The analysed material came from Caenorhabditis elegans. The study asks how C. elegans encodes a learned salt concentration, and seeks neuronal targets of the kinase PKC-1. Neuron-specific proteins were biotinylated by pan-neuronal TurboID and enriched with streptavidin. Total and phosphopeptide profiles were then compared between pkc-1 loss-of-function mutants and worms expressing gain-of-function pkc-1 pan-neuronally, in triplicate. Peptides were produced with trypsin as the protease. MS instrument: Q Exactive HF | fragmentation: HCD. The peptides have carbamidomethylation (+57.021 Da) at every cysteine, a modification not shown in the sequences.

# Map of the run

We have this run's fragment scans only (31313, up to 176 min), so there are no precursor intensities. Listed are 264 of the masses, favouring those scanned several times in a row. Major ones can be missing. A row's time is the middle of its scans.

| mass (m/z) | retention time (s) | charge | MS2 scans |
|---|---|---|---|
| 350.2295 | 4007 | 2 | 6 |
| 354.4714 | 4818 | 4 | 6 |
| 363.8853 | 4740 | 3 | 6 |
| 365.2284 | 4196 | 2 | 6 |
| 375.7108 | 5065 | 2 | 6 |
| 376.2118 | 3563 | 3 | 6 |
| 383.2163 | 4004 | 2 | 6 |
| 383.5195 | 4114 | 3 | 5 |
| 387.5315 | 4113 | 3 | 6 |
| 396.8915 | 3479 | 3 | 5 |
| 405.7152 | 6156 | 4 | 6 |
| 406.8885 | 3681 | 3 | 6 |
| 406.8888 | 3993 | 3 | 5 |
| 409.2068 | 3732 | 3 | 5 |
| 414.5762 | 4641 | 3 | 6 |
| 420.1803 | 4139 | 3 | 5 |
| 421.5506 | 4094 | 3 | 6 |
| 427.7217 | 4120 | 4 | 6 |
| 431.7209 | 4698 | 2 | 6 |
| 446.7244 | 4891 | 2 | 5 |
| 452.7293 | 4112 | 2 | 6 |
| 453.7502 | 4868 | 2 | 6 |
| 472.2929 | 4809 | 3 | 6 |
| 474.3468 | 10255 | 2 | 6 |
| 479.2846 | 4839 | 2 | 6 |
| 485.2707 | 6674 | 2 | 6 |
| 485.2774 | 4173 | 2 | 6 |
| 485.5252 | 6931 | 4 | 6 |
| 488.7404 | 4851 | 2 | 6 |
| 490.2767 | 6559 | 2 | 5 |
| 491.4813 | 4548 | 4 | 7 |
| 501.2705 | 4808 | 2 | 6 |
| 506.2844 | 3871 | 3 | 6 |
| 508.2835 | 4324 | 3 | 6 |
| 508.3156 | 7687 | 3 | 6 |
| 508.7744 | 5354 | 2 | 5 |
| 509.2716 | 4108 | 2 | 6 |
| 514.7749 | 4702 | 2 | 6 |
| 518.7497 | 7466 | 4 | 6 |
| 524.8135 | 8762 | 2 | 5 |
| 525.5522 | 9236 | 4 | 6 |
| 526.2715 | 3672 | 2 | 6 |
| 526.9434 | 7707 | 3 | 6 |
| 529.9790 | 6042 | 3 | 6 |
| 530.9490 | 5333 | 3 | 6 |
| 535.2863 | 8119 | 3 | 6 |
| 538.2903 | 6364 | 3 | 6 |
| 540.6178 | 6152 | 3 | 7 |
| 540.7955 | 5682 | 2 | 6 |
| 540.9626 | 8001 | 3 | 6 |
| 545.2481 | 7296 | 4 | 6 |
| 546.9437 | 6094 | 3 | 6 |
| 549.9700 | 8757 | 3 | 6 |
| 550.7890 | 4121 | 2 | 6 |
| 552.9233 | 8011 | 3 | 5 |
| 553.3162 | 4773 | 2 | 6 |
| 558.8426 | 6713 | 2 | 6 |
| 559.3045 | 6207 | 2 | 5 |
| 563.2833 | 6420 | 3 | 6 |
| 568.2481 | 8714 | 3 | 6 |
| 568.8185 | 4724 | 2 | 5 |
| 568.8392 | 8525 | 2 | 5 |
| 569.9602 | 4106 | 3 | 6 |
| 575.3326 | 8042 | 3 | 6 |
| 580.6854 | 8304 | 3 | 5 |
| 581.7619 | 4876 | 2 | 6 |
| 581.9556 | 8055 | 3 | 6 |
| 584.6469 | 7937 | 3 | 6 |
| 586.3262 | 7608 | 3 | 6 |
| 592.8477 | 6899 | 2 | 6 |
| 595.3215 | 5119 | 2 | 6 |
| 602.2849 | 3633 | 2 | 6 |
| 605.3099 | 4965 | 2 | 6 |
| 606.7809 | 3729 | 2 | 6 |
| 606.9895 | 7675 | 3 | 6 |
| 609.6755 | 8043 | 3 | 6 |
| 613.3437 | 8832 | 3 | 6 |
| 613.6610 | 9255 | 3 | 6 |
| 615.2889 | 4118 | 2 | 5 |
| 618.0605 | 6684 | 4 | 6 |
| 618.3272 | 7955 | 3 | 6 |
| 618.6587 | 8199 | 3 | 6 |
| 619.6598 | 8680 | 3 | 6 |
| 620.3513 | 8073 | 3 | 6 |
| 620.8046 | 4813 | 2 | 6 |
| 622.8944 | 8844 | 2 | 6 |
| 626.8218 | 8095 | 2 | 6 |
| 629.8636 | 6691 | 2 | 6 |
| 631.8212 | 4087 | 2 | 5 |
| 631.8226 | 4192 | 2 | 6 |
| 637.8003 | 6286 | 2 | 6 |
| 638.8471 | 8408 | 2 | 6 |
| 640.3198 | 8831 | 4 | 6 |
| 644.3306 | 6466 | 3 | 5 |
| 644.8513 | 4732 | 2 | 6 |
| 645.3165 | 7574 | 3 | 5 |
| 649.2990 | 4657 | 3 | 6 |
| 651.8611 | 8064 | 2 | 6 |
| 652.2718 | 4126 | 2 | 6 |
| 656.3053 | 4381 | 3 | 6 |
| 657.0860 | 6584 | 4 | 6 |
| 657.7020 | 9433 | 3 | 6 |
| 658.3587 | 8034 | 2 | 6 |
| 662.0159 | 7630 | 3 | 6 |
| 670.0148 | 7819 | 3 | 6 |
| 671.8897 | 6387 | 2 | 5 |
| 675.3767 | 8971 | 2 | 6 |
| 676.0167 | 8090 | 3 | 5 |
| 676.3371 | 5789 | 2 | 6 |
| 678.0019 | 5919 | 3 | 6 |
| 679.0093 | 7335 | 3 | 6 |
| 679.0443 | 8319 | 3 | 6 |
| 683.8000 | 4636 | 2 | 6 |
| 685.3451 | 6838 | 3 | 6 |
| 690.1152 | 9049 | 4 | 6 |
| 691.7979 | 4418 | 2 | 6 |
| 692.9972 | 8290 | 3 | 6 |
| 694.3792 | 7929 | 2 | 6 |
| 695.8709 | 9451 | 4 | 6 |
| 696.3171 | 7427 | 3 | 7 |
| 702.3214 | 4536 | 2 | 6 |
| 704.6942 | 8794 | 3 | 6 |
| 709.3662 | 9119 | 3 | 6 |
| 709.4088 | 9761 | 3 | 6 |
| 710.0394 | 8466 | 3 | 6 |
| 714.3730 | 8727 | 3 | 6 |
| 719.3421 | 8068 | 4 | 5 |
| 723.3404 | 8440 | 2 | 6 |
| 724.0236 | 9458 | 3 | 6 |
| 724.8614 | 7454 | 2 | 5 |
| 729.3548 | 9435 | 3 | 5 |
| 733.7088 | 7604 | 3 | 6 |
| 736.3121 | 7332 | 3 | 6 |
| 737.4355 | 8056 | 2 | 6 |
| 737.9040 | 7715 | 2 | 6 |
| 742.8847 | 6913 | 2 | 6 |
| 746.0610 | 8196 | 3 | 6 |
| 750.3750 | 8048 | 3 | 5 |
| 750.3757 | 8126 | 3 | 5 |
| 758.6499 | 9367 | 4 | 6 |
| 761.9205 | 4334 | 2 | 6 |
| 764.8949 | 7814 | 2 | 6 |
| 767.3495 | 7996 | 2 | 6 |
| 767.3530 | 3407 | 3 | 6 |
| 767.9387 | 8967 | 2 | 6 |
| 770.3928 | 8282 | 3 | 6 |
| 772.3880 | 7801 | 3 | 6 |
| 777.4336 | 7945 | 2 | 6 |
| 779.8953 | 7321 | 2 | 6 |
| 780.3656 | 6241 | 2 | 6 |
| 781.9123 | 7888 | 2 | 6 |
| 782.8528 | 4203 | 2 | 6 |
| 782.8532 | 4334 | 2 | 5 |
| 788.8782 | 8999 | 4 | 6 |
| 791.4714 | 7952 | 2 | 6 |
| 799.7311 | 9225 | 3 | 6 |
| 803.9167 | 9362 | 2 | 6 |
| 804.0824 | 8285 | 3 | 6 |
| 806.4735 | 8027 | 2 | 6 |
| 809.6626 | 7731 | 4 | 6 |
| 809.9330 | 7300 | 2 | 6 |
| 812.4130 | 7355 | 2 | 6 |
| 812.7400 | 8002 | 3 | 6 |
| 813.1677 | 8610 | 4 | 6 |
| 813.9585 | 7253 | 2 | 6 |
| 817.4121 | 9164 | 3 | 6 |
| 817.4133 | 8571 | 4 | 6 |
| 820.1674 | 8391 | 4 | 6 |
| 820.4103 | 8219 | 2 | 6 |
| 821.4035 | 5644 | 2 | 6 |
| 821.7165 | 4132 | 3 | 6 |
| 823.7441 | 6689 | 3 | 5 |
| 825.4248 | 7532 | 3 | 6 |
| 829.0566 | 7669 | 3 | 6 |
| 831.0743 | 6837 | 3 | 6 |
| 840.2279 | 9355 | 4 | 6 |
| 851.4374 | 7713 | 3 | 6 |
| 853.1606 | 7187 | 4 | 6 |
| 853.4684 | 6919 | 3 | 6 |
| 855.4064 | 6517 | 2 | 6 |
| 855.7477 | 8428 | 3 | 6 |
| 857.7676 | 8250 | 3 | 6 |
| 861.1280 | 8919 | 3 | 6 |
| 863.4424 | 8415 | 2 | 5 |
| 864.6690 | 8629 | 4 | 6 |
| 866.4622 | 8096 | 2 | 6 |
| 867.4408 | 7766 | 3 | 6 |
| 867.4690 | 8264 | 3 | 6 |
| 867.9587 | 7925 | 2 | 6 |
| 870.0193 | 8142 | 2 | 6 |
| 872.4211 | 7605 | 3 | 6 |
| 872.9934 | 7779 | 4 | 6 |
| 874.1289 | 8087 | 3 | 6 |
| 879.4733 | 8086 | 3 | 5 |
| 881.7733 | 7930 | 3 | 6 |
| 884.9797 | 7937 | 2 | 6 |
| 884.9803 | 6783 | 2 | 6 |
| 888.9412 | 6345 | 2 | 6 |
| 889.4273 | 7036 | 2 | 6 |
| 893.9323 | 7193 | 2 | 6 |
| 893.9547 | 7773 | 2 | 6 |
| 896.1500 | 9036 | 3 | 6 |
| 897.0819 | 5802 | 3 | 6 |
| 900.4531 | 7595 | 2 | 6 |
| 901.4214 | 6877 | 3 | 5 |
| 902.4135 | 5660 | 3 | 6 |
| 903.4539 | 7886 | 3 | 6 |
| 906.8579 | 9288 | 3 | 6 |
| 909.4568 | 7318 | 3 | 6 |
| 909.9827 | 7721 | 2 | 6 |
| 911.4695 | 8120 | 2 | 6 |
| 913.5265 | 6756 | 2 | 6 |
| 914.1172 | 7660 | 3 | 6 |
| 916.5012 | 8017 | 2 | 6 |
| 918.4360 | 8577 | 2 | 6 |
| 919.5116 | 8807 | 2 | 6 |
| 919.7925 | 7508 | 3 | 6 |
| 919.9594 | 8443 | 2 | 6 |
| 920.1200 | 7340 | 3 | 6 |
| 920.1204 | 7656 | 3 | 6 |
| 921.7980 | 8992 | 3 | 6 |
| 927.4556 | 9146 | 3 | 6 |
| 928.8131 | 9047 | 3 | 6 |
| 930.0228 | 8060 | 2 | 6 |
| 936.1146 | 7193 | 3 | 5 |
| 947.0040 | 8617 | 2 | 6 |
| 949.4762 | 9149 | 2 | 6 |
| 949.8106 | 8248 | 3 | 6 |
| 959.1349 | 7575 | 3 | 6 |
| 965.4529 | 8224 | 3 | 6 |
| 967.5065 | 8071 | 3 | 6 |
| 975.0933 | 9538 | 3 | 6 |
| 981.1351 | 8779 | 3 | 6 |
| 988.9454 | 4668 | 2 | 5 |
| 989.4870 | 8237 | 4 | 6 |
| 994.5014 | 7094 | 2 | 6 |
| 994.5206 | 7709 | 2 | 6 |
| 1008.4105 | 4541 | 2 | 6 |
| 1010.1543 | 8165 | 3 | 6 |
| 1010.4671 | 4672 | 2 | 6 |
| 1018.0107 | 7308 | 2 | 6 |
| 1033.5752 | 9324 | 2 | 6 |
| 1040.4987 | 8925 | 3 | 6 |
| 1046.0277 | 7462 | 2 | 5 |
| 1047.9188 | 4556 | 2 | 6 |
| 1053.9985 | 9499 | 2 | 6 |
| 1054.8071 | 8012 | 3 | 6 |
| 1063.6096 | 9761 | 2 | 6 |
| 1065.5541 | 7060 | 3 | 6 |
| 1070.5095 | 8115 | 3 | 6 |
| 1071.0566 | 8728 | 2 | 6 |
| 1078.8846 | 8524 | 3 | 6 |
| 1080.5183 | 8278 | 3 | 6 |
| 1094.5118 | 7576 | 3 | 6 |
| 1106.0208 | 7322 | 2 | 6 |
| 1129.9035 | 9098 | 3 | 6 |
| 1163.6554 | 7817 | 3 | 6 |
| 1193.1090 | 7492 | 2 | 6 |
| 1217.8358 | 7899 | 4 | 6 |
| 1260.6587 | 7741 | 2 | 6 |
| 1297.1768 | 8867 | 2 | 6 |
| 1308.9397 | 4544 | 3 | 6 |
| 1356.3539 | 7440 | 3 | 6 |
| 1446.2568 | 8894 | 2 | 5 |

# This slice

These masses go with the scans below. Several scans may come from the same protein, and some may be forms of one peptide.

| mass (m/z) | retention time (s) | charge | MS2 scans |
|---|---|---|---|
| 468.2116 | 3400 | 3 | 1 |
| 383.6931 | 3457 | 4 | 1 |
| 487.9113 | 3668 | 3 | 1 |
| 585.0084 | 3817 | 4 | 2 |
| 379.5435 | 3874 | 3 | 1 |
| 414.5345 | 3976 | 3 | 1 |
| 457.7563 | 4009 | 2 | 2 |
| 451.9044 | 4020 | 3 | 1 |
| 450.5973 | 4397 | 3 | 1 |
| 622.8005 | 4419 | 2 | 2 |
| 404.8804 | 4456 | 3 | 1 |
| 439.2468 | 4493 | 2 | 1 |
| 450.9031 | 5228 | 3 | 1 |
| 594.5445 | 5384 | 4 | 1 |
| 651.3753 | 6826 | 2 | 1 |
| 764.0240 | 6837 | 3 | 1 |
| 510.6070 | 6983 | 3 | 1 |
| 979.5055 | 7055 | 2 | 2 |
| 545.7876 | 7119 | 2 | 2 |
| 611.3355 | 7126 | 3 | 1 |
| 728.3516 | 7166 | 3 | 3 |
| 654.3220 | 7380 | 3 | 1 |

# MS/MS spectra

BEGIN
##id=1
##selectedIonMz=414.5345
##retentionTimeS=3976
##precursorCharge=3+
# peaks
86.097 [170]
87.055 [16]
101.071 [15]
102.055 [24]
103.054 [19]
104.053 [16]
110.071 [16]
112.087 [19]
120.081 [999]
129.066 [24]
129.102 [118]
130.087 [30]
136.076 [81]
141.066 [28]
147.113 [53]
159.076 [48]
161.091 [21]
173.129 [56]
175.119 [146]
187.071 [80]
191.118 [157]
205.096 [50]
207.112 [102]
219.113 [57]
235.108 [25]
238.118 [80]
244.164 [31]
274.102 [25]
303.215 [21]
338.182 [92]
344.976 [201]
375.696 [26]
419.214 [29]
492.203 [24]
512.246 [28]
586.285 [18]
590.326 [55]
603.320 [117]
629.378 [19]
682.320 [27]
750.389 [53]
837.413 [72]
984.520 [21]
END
Peak annotations: y1 = 175.119, y2 = 303.215, y5 = 603.320, y6 = 750.389, y6^2 = 375.696, y7 = 837.413, y7^2 = 419.214, y9^2 = 512.246, b2 = 219.113, b5 = 492.203, a2 = 191.118, internal AG-CO = 101.071, internal AG = 129.066, internal GE-CO = 159.076, internal GE = 187.071, internal FG = 205.096, internal SF-CO = 207.112, internal SF = 235.108, internal GES = 274.102, immonium N = 87.055, immonium E = 102.055, immonium R-NH3 = 112.087, immonium F = 120.081
Peptide: FAGESFGNEKR
Estimated confidence: firm
Protein: Puromycin-sensitive aminopeptidase (pam-1, Q4TT88)

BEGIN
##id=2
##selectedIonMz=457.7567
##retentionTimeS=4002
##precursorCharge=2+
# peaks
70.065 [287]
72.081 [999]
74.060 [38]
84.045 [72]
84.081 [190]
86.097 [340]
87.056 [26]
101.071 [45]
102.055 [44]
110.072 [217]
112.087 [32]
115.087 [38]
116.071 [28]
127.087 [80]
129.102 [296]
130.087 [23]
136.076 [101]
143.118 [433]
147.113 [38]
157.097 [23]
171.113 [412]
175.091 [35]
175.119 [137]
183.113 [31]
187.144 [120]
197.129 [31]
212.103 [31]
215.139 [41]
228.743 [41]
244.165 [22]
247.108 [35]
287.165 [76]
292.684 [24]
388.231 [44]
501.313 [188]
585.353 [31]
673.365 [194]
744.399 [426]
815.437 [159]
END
Peak annotations: y1 = 175.119, y3 = 388.231, y4 = 501.313, y6 = 673.365, y7 = 744.399, y8 = 815.437, b2 = 171.113, a2 = 143.118, immonium V = 72.081, immonium L/I = 86.097, immonium N = 87.056, immonium R-NH3 = 112.087
Peptide: VAAGDINVR
Estimated confidence: firm
Protein: Moesin/ezrin/radixin homolog 1 (erm-1, G5EBK3)

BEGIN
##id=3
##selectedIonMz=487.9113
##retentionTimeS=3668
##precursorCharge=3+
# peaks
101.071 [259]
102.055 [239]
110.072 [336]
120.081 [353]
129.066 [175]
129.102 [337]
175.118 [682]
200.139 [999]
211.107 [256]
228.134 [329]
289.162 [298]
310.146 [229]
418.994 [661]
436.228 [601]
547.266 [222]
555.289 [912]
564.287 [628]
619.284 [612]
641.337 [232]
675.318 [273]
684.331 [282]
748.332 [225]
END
Peak annotations: y1 = 175.118, y2 = 289.162, y3 = 436.228, y4 = 564.287, b6 = 641.337, y4-NH3 = 547.266, y5-NH3 = 675.318, immonium Q = 101.071, immonium E = 102.055, immonium F = 120.081
Peptide: LREAGNEQQFNR
Estimated confidence: good
Protein: Spectrin alpha chain (spc-1, Q21408)

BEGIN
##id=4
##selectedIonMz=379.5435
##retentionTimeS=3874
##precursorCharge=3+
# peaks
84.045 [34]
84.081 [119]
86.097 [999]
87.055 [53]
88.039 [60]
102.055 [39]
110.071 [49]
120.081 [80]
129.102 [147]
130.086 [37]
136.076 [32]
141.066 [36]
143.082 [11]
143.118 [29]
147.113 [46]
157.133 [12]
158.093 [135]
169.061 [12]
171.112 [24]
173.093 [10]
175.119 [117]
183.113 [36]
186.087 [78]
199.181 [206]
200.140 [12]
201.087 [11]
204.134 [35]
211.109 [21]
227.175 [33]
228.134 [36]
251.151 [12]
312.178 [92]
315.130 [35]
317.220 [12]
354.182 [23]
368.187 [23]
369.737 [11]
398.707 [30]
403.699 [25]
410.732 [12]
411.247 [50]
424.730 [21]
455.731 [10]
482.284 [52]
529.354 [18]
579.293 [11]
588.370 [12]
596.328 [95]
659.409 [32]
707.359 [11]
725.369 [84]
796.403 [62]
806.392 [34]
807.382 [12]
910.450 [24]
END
Peak annotations: y1 = 175.119, y2 = 312.178, y3 = 411.247, y4 = 482.284, y5 = 596.328, y6 = 725.369, y7 = 796.403, y7^2 = 398.707, y8 = 910.450, y8^2 = 455.731, b2 = 227.175, y1-NH3 = 158.093, y6-H2O = 707.359, y6-H2O^2 = 354.182, a2 = 199.181, internal AV-CO = 143.118, internal AV = 171.112, internal AE-CO = 173.093, internal NA = 186.087, internal IN-CO = 200.140, internal AE = 201.087, internal IN = 228.134, internal NAE = 315.130, immonium E-H2O = 84.045, immonium L/I = 86.097, immonium N = 87.055, immonium E = 102.055, immonium H = 110.071
Peptide: IINAENAVHR
Estimated confidence: firm
Protein: Rap-GAP domain-containing protein (sipa-1, H2L2C2)

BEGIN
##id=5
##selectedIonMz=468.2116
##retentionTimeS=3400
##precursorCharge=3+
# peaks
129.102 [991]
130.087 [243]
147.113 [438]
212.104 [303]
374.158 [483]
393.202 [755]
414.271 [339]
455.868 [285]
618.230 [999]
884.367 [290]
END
Peak annotations: y1 = 147.113, y4 = 414.271, y7^2 = 393.202, b3 = 374.158, b5 = 618.230, y1-H2O = 129.102, y1-NH3 = 130.087, internal PN = 212.104
Peptide: RGCEDPNCPAVK
Estimated confidence: good
Protein: Rap-GAP domain-containing protein (sipa-1, H2L2C2)

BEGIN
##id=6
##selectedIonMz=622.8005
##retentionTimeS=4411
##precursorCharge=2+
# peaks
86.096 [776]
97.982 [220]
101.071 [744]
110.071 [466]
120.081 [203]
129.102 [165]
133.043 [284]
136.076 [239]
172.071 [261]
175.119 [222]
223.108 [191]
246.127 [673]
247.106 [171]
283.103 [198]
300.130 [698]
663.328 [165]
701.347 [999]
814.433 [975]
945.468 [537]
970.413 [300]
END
Peak annotations: y1 = 175.119, y6 = 701.347, y7 = 814.433, y8 = 945.468, b2 = 172.071, b3 = 300.130, b3-NH3 = 283.103, immonium L/I = 86.096, immonium Q = 101.071, immonium H = 110.071, immonium F = 120.081
Peptide: GNQMLGNAHFR
Estimated confidence: firm
Protein: Large ribosomal subunit protein eL13 (rpl-13, P91128)

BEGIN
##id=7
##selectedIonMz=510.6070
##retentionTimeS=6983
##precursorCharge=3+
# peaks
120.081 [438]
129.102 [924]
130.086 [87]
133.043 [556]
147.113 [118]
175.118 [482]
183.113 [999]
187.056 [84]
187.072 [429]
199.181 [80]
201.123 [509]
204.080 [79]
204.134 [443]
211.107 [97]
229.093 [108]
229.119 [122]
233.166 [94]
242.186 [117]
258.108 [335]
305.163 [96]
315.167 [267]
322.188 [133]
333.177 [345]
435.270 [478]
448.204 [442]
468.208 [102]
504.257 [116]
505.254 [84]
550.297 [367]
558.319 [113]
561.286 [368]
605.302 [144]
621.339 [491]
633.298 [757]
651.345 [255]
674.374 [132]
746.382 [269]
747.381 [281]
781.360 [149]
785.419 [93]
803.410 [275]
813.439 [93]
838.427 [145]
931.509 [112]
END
Peak annotations: y1 = 147.113, y2 = 204.134, y3 = 333.177, y4 = 448.204, y5 = 561.286, y6 = 674.374, y7 = 803.410, y8 = 931.509, y10^2 = 558.319, y12^2 = 651.345, b2 = 229.119, y1-H2O = 129.102, y1-NH3 = 130.086, y3-H2O = 315.167, b2-H2O = 211.107, b5-H2O = 468.208, b8-H2O = 838.427, a2 = 201.123, internal GEA = 258.108
Peptide: EVGEALKEILDEGK
Estimated confidence: firm
Protein: NADP-dependent oxidoreductase domain-containing protein (CELE_Y39G8B.1, Q9NAI5)

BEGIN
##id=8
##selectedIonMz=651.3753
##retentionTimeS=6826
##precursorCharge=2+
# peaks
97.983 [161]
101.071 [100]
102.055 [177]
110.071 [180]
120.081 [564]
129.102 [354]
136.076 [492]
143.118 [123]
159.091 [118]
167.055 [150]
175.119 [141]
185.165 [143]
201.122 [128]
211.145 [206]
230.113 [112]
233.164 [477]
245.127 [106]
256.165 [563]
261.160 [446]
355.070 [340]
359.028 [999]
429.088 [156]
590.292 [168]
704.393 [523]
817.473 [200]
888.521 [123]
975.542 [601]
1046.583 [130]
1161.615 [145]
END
Peak annotations: y1 = 175.119, y6 = 704.393, y7 = 817.473, y8 = 888.521, y9 = 975.542, y10 = 1046.583, b3 = 256.165, y2-NH3 = 245.127, internal ASA = 230.113, immonium E = 102.055
Peptide: AALASAITLVESR
Estimated confidence: firm
Protein: Methylmalonic aciduria type A homolog, mitochondrial (mmaa-1, Q22111)

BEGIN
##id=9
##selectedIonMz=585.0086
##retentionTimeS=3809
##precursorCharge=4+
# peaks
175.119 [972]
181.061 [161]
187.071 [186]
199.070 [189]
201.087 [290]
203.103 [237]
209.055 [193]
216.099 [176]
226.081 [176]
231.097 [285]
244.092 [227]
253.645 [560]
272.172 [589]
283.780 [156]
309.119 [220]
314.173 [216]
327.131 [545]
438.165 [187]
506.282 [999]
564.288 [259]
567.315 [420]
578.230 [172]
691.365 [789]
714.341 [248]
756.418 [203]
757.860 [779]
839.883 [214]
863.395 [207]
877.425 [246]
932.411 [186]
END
Peak annotations: y1 = 175.119, y2 = 272.172, y4 = 506.282, y4^2 = 253.645, y6 = 691.365, y10^2 = 564.288, y13^2 = 714.341, y14^2 = 757.860, b2 = 244.092, b2-H2O = 226.081, b3-H2O = 327.131, a2 = 216.099, internal EG = 187.071, internal EA = 201.087, internal TE-CO = 203.103, internal TE = 231.097
Peptide: ENTEGEYSGNEHEAVNAPHPR
Estimated confidence: good
Protein: Isocitrate dehydrogenase [NAD] subunit, mitochondrial (idhg-1, Q20049)

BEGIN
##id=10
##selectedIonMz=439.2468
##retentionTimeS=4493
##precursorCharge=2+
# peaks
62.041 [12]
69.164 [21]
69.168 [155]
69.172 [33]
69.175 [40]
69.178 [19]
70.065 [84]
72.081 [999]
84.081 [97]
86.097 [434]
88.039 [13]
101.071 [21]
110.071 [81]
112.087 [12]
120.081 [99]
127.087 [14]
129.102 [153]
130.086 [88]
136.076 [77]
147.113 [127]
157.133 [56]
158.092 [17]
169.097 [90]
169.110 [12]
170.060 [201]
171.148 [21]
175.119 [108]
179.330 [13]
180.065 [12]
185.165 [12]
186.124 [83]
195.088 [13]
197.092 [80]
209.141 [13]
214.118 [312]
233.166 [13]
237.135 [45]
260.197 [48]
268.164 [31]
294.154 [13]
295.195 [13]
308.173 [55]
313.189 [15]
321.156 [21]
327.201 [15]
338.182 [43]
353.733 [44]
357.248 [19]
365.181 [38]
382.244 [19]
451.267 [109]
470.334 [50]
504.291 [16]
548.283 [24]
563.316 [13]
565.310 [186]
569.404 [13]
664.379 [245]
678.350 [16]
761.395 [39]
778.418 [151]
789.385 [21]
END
Peak annotations: y1 = 175.119, y2 = 338.182, y3 = 451.267, y4 = 565.310, y5 = 664.379, y6 = 778.418, b2 = 214.118, b3 = 313.189, y1-NH3 = 158.092, y2-NH3 = 321.156, y4-NH3 = 548.283, y6-NH3 = 761.395, b2-NH3 = 197.092, a2 = 186.124, internal VNL = 327.201, immonium V = 72.081, immonium L/I = 86.097, immonium R-NH3 = 112.087, immonium Y = 136.076
Peptide: VNVNLYR
Estimated confidence: firm
Protein: Galectin (lec-5, G5EFI4)

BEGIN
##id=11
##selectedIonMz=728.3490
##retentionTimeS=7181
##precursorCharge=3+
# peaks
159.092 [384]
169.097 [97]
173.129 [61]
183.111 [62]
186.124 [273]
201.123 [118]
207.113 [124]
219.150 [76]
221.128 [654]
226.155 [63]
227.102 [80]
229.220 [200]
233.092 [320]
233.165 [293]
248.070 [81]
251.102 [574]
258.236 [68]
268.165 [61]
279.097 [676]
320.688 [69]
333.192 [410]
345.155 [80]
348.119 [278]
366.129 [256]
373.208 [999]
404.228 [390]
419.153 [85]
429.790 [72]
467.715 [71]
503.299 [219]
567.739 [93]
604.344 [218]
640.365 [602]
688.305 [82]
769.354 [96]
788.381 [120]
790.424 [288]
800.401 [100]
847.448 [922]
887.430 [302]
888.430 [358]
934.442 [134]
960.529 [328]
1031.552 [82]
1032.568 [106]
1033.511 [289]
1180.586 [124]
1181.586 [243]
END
Peak annotations: none
Peptide: unidentified
A peptide near this m/z would explain some peaks: TFTSNHVFVFISCPGLPEK/3 at m/z 727.37, with y3 = 373.208, y6 = 640.365, b6 = 688.305, y7 = 800.401, y8 = 887.430, b8 = 934.442, b9 = 1033.511, b10 = 1180.586

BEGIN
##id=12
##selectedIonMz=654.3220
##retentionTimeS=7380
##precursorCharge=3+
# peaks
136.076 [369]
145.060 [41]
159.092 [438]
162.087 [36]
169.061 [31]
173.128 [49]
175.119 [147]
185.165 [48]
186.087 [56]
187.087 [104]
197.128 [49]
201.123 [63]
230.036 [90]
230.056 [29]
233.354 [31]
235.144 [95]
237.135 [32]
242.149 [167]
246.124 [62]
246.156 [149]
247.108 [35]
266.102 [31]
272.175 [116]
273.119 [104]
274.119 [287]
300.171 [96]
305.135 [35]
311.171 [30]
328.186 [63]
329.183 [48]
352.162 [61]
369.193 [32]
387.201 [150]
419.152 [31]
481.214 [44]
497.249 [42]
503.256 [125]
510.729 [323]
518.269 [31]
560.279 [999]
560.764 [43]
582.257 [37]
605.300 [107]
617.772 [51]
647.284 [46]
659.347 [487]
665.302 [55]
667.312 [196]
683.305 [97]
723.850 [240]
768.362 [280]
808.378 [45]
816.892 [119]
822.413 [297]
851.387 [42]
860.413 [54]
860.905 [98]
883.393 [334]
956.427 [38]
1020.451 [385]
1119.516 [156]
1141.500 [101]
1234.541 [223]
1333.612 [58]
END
Peak annotations: y1 = 175.119, y4 = 518.269, y5 = 605.300, y6 = 768.362, y7 = 883.393, y8 = 1020.451, y8^2 = 510.729, y9 = 1119.516, y10 = 1234.541, y10^2 = 617.772, y11 = 1333.612, y11^2 = 667.312, y12^2 = 723.850, y13^2 = 816.892, y14^2 = 860.413, b3 = 242.149, b4 = 329.183, y13-NH3^2 = 808.378, b4-H2O = 311.171, b5-H2O = 497.249, internal LS-CO = 173.128, internal LS = 201.123, internal VH = 237.135, internal SW-CO = 246.124, internal WL-CO = 272.175, internal SW = 274.119, internal WL = 300.171, internal LVD = 328.186, internal DVH = 352.162, internal LSW-H2O = 369.193, internal LSW = 387.201, immonium Y = 136.076, immonium W = 159.092
Peptide: GALSWLVDVHDYSTNQR
Estimated confidence: firm
Protein: Rap-GAP domain-containing protein (sipa-1, H2L2C2)
Probable second peptide in the scan: NAHSATTWSGQYVGGAEAR/3 at m/z 654.97, with b2 = 186.087, y2 = 246.156, b5 = 481.214, y5 = 503.256, y6 = 560.279, y7 = 659.347, y8 = 822.413, b9 = 956.427, b11 = 1141.500

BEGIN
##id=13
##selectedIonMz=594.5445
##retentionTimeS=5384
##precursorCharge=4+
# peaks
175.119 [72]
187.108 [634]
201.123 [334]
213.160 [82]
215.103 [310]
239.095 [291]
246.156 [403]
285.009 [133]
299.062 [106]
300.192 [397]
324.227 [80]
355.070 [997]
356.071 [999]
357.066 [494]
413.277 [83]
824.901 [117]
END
Peak annotations: y1 = 175.119, y2 = 246.156, y14^2 = 824.901, b2 = 215.103, a2 = 187.108
Peptide: DVAGAEALLESHQEHKGEIDAR
Estimated confidence: tentative
Protein: Spectrin alpha chain (spc-1, Q21408), if the peptide is right

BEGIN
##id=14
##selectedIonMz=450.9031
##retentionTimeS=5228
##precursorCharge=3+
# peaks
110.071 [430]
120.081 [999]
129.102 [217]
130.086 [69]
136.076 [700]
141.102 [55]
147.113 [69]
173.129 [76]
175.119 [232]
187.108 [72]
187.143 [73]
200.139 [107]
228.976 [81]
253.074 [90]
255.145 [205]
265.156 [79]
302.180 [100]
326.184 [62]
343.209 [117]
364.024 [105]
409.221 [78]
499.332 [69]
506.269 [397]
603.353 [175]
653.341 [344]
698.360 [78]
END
Peak annotations: y1 = 175.119, y3 = 343.209, y4 = 506.269, y5 = 653.341, b2 = 200.139, b6 = 698.360, y2-NH3 = 255.145, y3-NH3 = 326.184, immonium H = 110.071, immonium F = 120.081, immonium Y = 136.076
Peptide: KAHDFVFYAPR
Estimated confidence: firm
Protein: Moesin/ezrin/radixin homolog 1 (erm-1, G5EBK3)

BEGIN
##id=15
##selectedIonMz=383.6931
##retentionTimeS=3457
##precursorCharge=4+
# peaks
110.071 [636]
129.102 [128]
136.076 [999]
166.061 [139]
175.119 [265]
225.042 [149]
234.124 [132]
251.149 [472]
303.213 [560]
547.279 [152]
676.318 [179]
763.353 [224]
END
Peak annotations: y1 = 175.119, y2 = 303.213, y4 = 547.279, y5 = 676.318, y6 = 763.353, internal IH = 251.149, immonium H = 110.071, immonium Y = 136.076
Peptide: IIHGQGYSEEDKR
Estimated confidence: good
Protein: Guanine nucleotide-binding protein subunit alpha (egl-30, G5EGU1)

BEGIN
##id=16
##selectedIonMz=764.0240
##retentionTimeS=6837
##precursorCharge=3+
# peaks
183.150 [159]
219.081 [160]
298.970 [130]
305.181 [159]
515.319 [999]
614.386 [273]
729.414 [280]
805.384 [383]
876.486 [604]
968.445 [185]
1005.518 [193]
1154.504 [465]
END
Peak annotations: y3 = 305.181, y5 = 515.319, y6 = 614.386, y7 = 729.414, y8 = 876.486, y9 = 1005.518, b7 = 805.384, b8 = 968.445, b10 = 1154.504
Peptide: KTEPYDAYADMEFDVPIGTK
Estimated confidence: good
Protein: Probable NADH dehydrogenase [ubiquinone] iron-sulfur protein 2, mitochondrial (gas-1, Q93873)

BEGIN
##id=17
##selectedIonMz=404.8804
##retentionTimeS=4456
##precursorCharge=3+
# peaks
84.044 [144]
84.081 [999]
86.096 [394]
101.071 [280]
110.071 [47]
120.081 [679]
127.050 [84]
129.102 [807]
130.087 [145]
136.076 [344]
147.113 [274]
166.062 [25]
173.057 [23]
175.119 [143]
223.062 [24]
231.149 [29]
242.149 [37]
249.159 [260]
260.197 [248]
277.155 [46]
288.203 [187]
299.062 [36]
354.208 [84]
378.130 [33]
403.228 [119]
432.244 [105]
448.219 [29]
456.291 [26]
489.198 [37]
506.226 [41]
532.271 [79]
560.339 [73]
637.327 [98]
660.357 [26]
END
Peak annotations: y1 = 147.113, y2 = 260.197, y4 = 432.244, y5 = 560.339, y6^2 = 354.208, b4 = 506.226, y1-H2O = 129.102, y1-NH3 = 130.087, b4-NH3 = 489.198, internal FDD = 378.130, internal DFKG = 448.219, immonium K-NH3 = 84.081, immonium L/I = 86.096, immonium F = 120.081
Peptide: KFDDFKGDLK
Estimated confidence: firm
Protein: Spectrin alpha chain (spc-1, Q21408)

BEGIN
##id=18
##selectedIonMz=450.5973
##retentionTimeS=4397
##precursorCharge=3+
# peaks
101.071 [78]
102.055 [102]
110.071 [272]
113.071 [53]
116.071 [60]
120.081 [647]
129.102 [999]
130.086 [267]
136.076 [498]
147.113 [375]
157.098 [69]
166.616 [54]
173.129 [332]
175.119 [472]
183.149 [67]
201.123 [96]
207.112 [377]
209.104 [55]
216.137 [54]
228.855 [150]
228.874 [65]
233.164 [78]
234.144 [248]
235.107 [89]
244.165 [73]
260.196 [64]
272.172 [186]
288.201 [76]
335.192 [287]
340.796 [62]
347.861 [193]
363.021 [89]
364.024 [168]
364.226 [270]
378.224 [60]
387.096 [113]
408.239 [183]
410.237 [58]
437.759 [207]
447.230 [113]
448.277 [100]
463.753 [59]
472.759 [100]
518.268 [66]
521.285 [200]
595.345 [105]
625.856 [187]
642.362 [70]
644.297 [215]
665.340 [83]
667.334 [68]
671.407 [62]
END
Peak annotations: y1 = 147.113, y2 = 234.144, y3 = 335.192, y4 = 448.277, y5 = 595.345, y10^2 = 625.856, b5 = 642.362, b6^2 = 378.224, y1-H2O = 129.102, y1-NH3 = 130.086, y2-H2O = 216.137, y7-H2O^2 = 410.237, immonium E = 102.055, immonium F = 120.081
Peptide: VKREELFITSK
Estimated confidence: firm
Protein: NADP-dependent oxidoreductase domain-containing protein (CELE_Y39G8B.1, Q9NAI5)

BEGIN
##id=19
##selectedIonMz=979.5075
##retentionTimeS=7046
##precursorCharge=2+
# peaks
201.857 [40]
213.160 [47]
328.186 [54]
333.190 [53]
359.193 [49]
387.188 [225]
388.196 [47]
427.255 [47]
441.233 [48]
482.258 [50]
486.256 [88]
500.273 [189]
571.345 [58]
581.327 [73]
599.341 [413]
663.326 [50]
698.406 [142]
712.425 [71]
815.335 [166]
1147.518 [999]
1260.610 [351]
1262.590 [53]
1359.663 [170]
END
Peak annotations: y2 = 333.190, y5 = 663.326, y10 = 1147.518, y11 = 1260.610, y12 = 1359.663, b4 = 387.188, b5 = 486.256, b6 = 599.341, b7 = 698.406, b6-H2O = 581.327, a4 = 359.193, a6 = 571.345, internal VL = 213.160, internal DVL = 328.186, internal DVLV = 427.255
Peptide: VATDVLVLPSGNECAVWK
Estimated confidence: good
Protein: LEM protein 2 (lem-2, Q9XTB5)

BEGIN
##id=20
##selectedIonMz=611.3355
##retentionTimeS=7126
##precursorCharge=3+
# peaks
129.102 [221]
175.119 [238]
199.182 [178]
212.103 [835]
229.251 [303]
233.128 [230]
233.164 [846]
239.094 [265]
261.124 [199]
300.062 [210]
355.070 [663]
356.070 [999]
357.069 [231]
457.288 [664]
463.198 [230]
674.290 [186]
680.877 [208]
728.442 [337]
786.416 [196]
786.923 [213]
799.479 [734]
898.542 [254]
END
Peak annotations: y1 = 175.119, y4 = 457.288, y7 = 728.442, y8 = 799.479, y9 = 898.542, y13^2 = 680.877, y15^2 = 786.416, a2 = 233.164, internal PN = 212.103, internal PY-CO = 233.128, internal PY = 261.124, internal PYMA = 463.198, y15^2 13C = 786.923
Peptide: IFPNPYMAVAGLTPGKR
Estimated confidence: good
Protein: Galectin (lec-5, G5EFI4)

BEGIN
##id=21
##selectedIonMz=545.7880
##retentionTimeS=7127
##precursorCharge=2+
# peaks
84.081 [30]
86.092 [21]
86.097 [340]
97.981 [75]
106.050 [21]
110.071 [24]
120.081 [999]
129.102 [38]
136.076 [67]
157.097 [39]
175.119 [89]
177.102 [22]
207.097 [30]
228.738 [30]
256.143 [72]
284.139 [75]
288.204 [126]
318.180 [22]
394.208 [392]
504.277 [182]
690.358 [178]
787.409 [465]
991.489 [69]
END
Peak annotations: y1 = 175.119, y2 = 288.204, y4 = 504.277, y5 = 690.358, y6 = 787.409, y6^2 = 394.208, y8 = 991.489, b2 = 157.097, a2 = 129.102, internal PW-CO = 256.143, internal PW = 284.139, immonium L/I = 86.097, immonium F = 120.081
Peptide: VGFPWSEIR
Estimated confidence: firm
Protein: Moesin/ezrin/radixin homolog 1 (erm-1, G5EBK3)

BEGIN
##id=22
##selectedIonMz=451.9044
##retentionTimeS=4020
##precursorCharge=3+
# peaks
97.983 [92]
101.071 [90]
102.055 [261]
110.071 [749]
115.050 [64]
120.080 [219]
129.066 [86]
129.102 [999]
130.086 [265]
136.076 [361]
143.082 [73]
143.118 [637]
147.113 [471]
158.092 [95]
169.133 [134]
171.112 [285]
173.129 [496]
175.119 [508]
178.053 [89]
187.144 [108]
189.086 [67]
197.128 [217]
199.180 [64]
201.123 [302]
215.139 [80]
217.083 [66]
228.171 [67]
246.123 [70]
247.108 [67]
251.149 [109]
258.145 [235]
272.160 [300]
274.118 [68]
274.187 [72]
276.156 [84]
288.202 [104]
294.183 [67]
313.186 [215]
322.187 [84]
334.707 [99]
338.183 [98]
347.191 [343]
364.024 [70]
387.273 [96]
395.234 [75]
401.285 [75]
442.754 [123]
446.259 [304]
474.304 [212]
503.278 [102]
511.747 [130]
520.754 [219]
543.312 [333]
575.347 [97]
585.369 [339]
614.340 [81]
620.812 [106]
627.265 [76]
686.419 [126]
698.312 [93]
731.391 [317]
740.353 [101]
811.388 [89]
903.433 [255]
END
Peak annotations: y1 = 147.113, y2 = 276.156, y3 = 347.191, y4 = 446.259, y5 = 543.312, y5^2 = 272.160, y6 = 614.340, y9 = 903.433, y10^2 = 520.754, y12^2 = 620.812, b2 = 201.123, b7 = 740.353, b8 = 811.388, y1-H2O = 129.102, y1-NH3 = 130.086, y2-H2O = 258.145, y10-H2O^2 = 511.747, a2 = 173.129, internal SLH = 338.183, immonium E = 102.055, immonium H = 110.071
Peptide: LSLHSSDAPVAEK
Estimated confidence: firm
Protein: Eukaryotic translation initiation factor 4E-1 (ife-1, O45551)

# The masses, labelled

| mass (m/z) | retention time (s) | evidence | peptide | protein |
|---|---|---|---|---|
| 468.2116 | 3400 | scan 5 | RGCEDPNCPAVK | sipa-1 |
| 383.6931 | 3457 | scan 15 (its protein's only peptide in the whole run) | IIHGQGYSEEDKR | egl-30 (rests on one peptide) |
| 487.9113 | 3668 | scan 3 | LREAGNEQQFNR | spc-1 |
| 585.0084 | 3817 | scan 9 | ENTEGEYSGNEHEAVNAPHPR | idhg-1 |
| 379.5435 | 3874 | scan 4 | IINAENAVHR | sipa-1 |
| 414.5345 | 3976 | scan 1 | FAGESFGNEKR | pam-1 |
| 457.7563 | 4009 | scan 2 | VAAGDINVR | erm-1 |
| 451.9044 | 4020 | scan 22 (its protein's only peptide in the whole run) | LSLHSSDAPVAEK | ife-1 (rests on one peptide) |
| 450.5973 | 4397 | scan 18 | VKREELFITSK | NADP-dependent oxidoreductase domain-containing protein (Q9NAI5) |
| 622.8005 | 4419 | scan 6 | GNQMLGNAHFR | rpl-13 |
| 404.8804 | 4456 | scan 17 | KFDDFKGDLK | spc-1 |
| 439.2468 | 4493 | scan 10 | VNVNLYR | lec-5 |
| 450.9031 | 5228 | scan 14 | KAHDFVFYAPR | erm-1 |
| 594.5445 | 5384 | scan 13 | DVAGAEALLESHQEHKGEIDAR (uncertain) | spc-1, if the peptide is right |
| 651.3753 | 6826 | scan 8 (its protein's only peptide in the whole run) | AALASAITLVESR | mmaa-1 (rests on one peptide) |
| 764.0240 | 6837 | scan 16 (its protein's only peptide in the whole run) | KTEPYDAYADMEFDVPIGTK | gas-1 (rests on one peptide) |
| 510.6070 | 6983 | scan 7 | EVGEALKEILDEGK | NADP-dependent oxidoreductase domain-containing protein (Q9NAI5) |
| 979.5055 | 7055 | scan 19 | VATDVLVLPSGNECAVWK | lem-2 |
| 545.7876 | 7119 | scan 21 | VGFPWSEIR | erm-1 |
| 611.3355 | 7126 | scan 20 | IFPNPYMAVAGLTPGKR | lec-5 |
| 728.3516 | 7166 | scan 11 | not assigned | - |
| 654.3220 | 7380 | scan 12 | GALSWLVDVHDYSTNQR | sipa-1 |

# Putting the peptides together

- Scans 2, 14 and 21: 3 peptides of Moesin/ezrin/radixin homolog 1 (erm-1, G5EBK3). These scans cover residues 2-10, 240-248 and 265-275 of its 564 residues.
- Scans 3 and 17: 2 peptides of Spectrin alpha chain (spc-1, Q21408). These scans cover residues 691-702 and 1131-1140 of its 2432 residues. Scan 13 may belong here too.
- Scans 4, 5 and 12: 3 peptides of Rap-GAP domain-containing protein (sipa-1, H2L2C2). These scans cover residues 552-561, 622-638 and 804-815 of its 997 residues.
- Scans 7 and 18: 2 peptides of NADP-dependent oxidoreductase domain-containing protein (CELE_Y39G8B.1, Q9NAI5). These scans cover residues 54-78 of its 316 residues.
- Scans 10 and 20: 2 peptides of Galectin (lec-5, G5EFI4). These scans cover residues 181-197 and 209-215 of its 314 residues.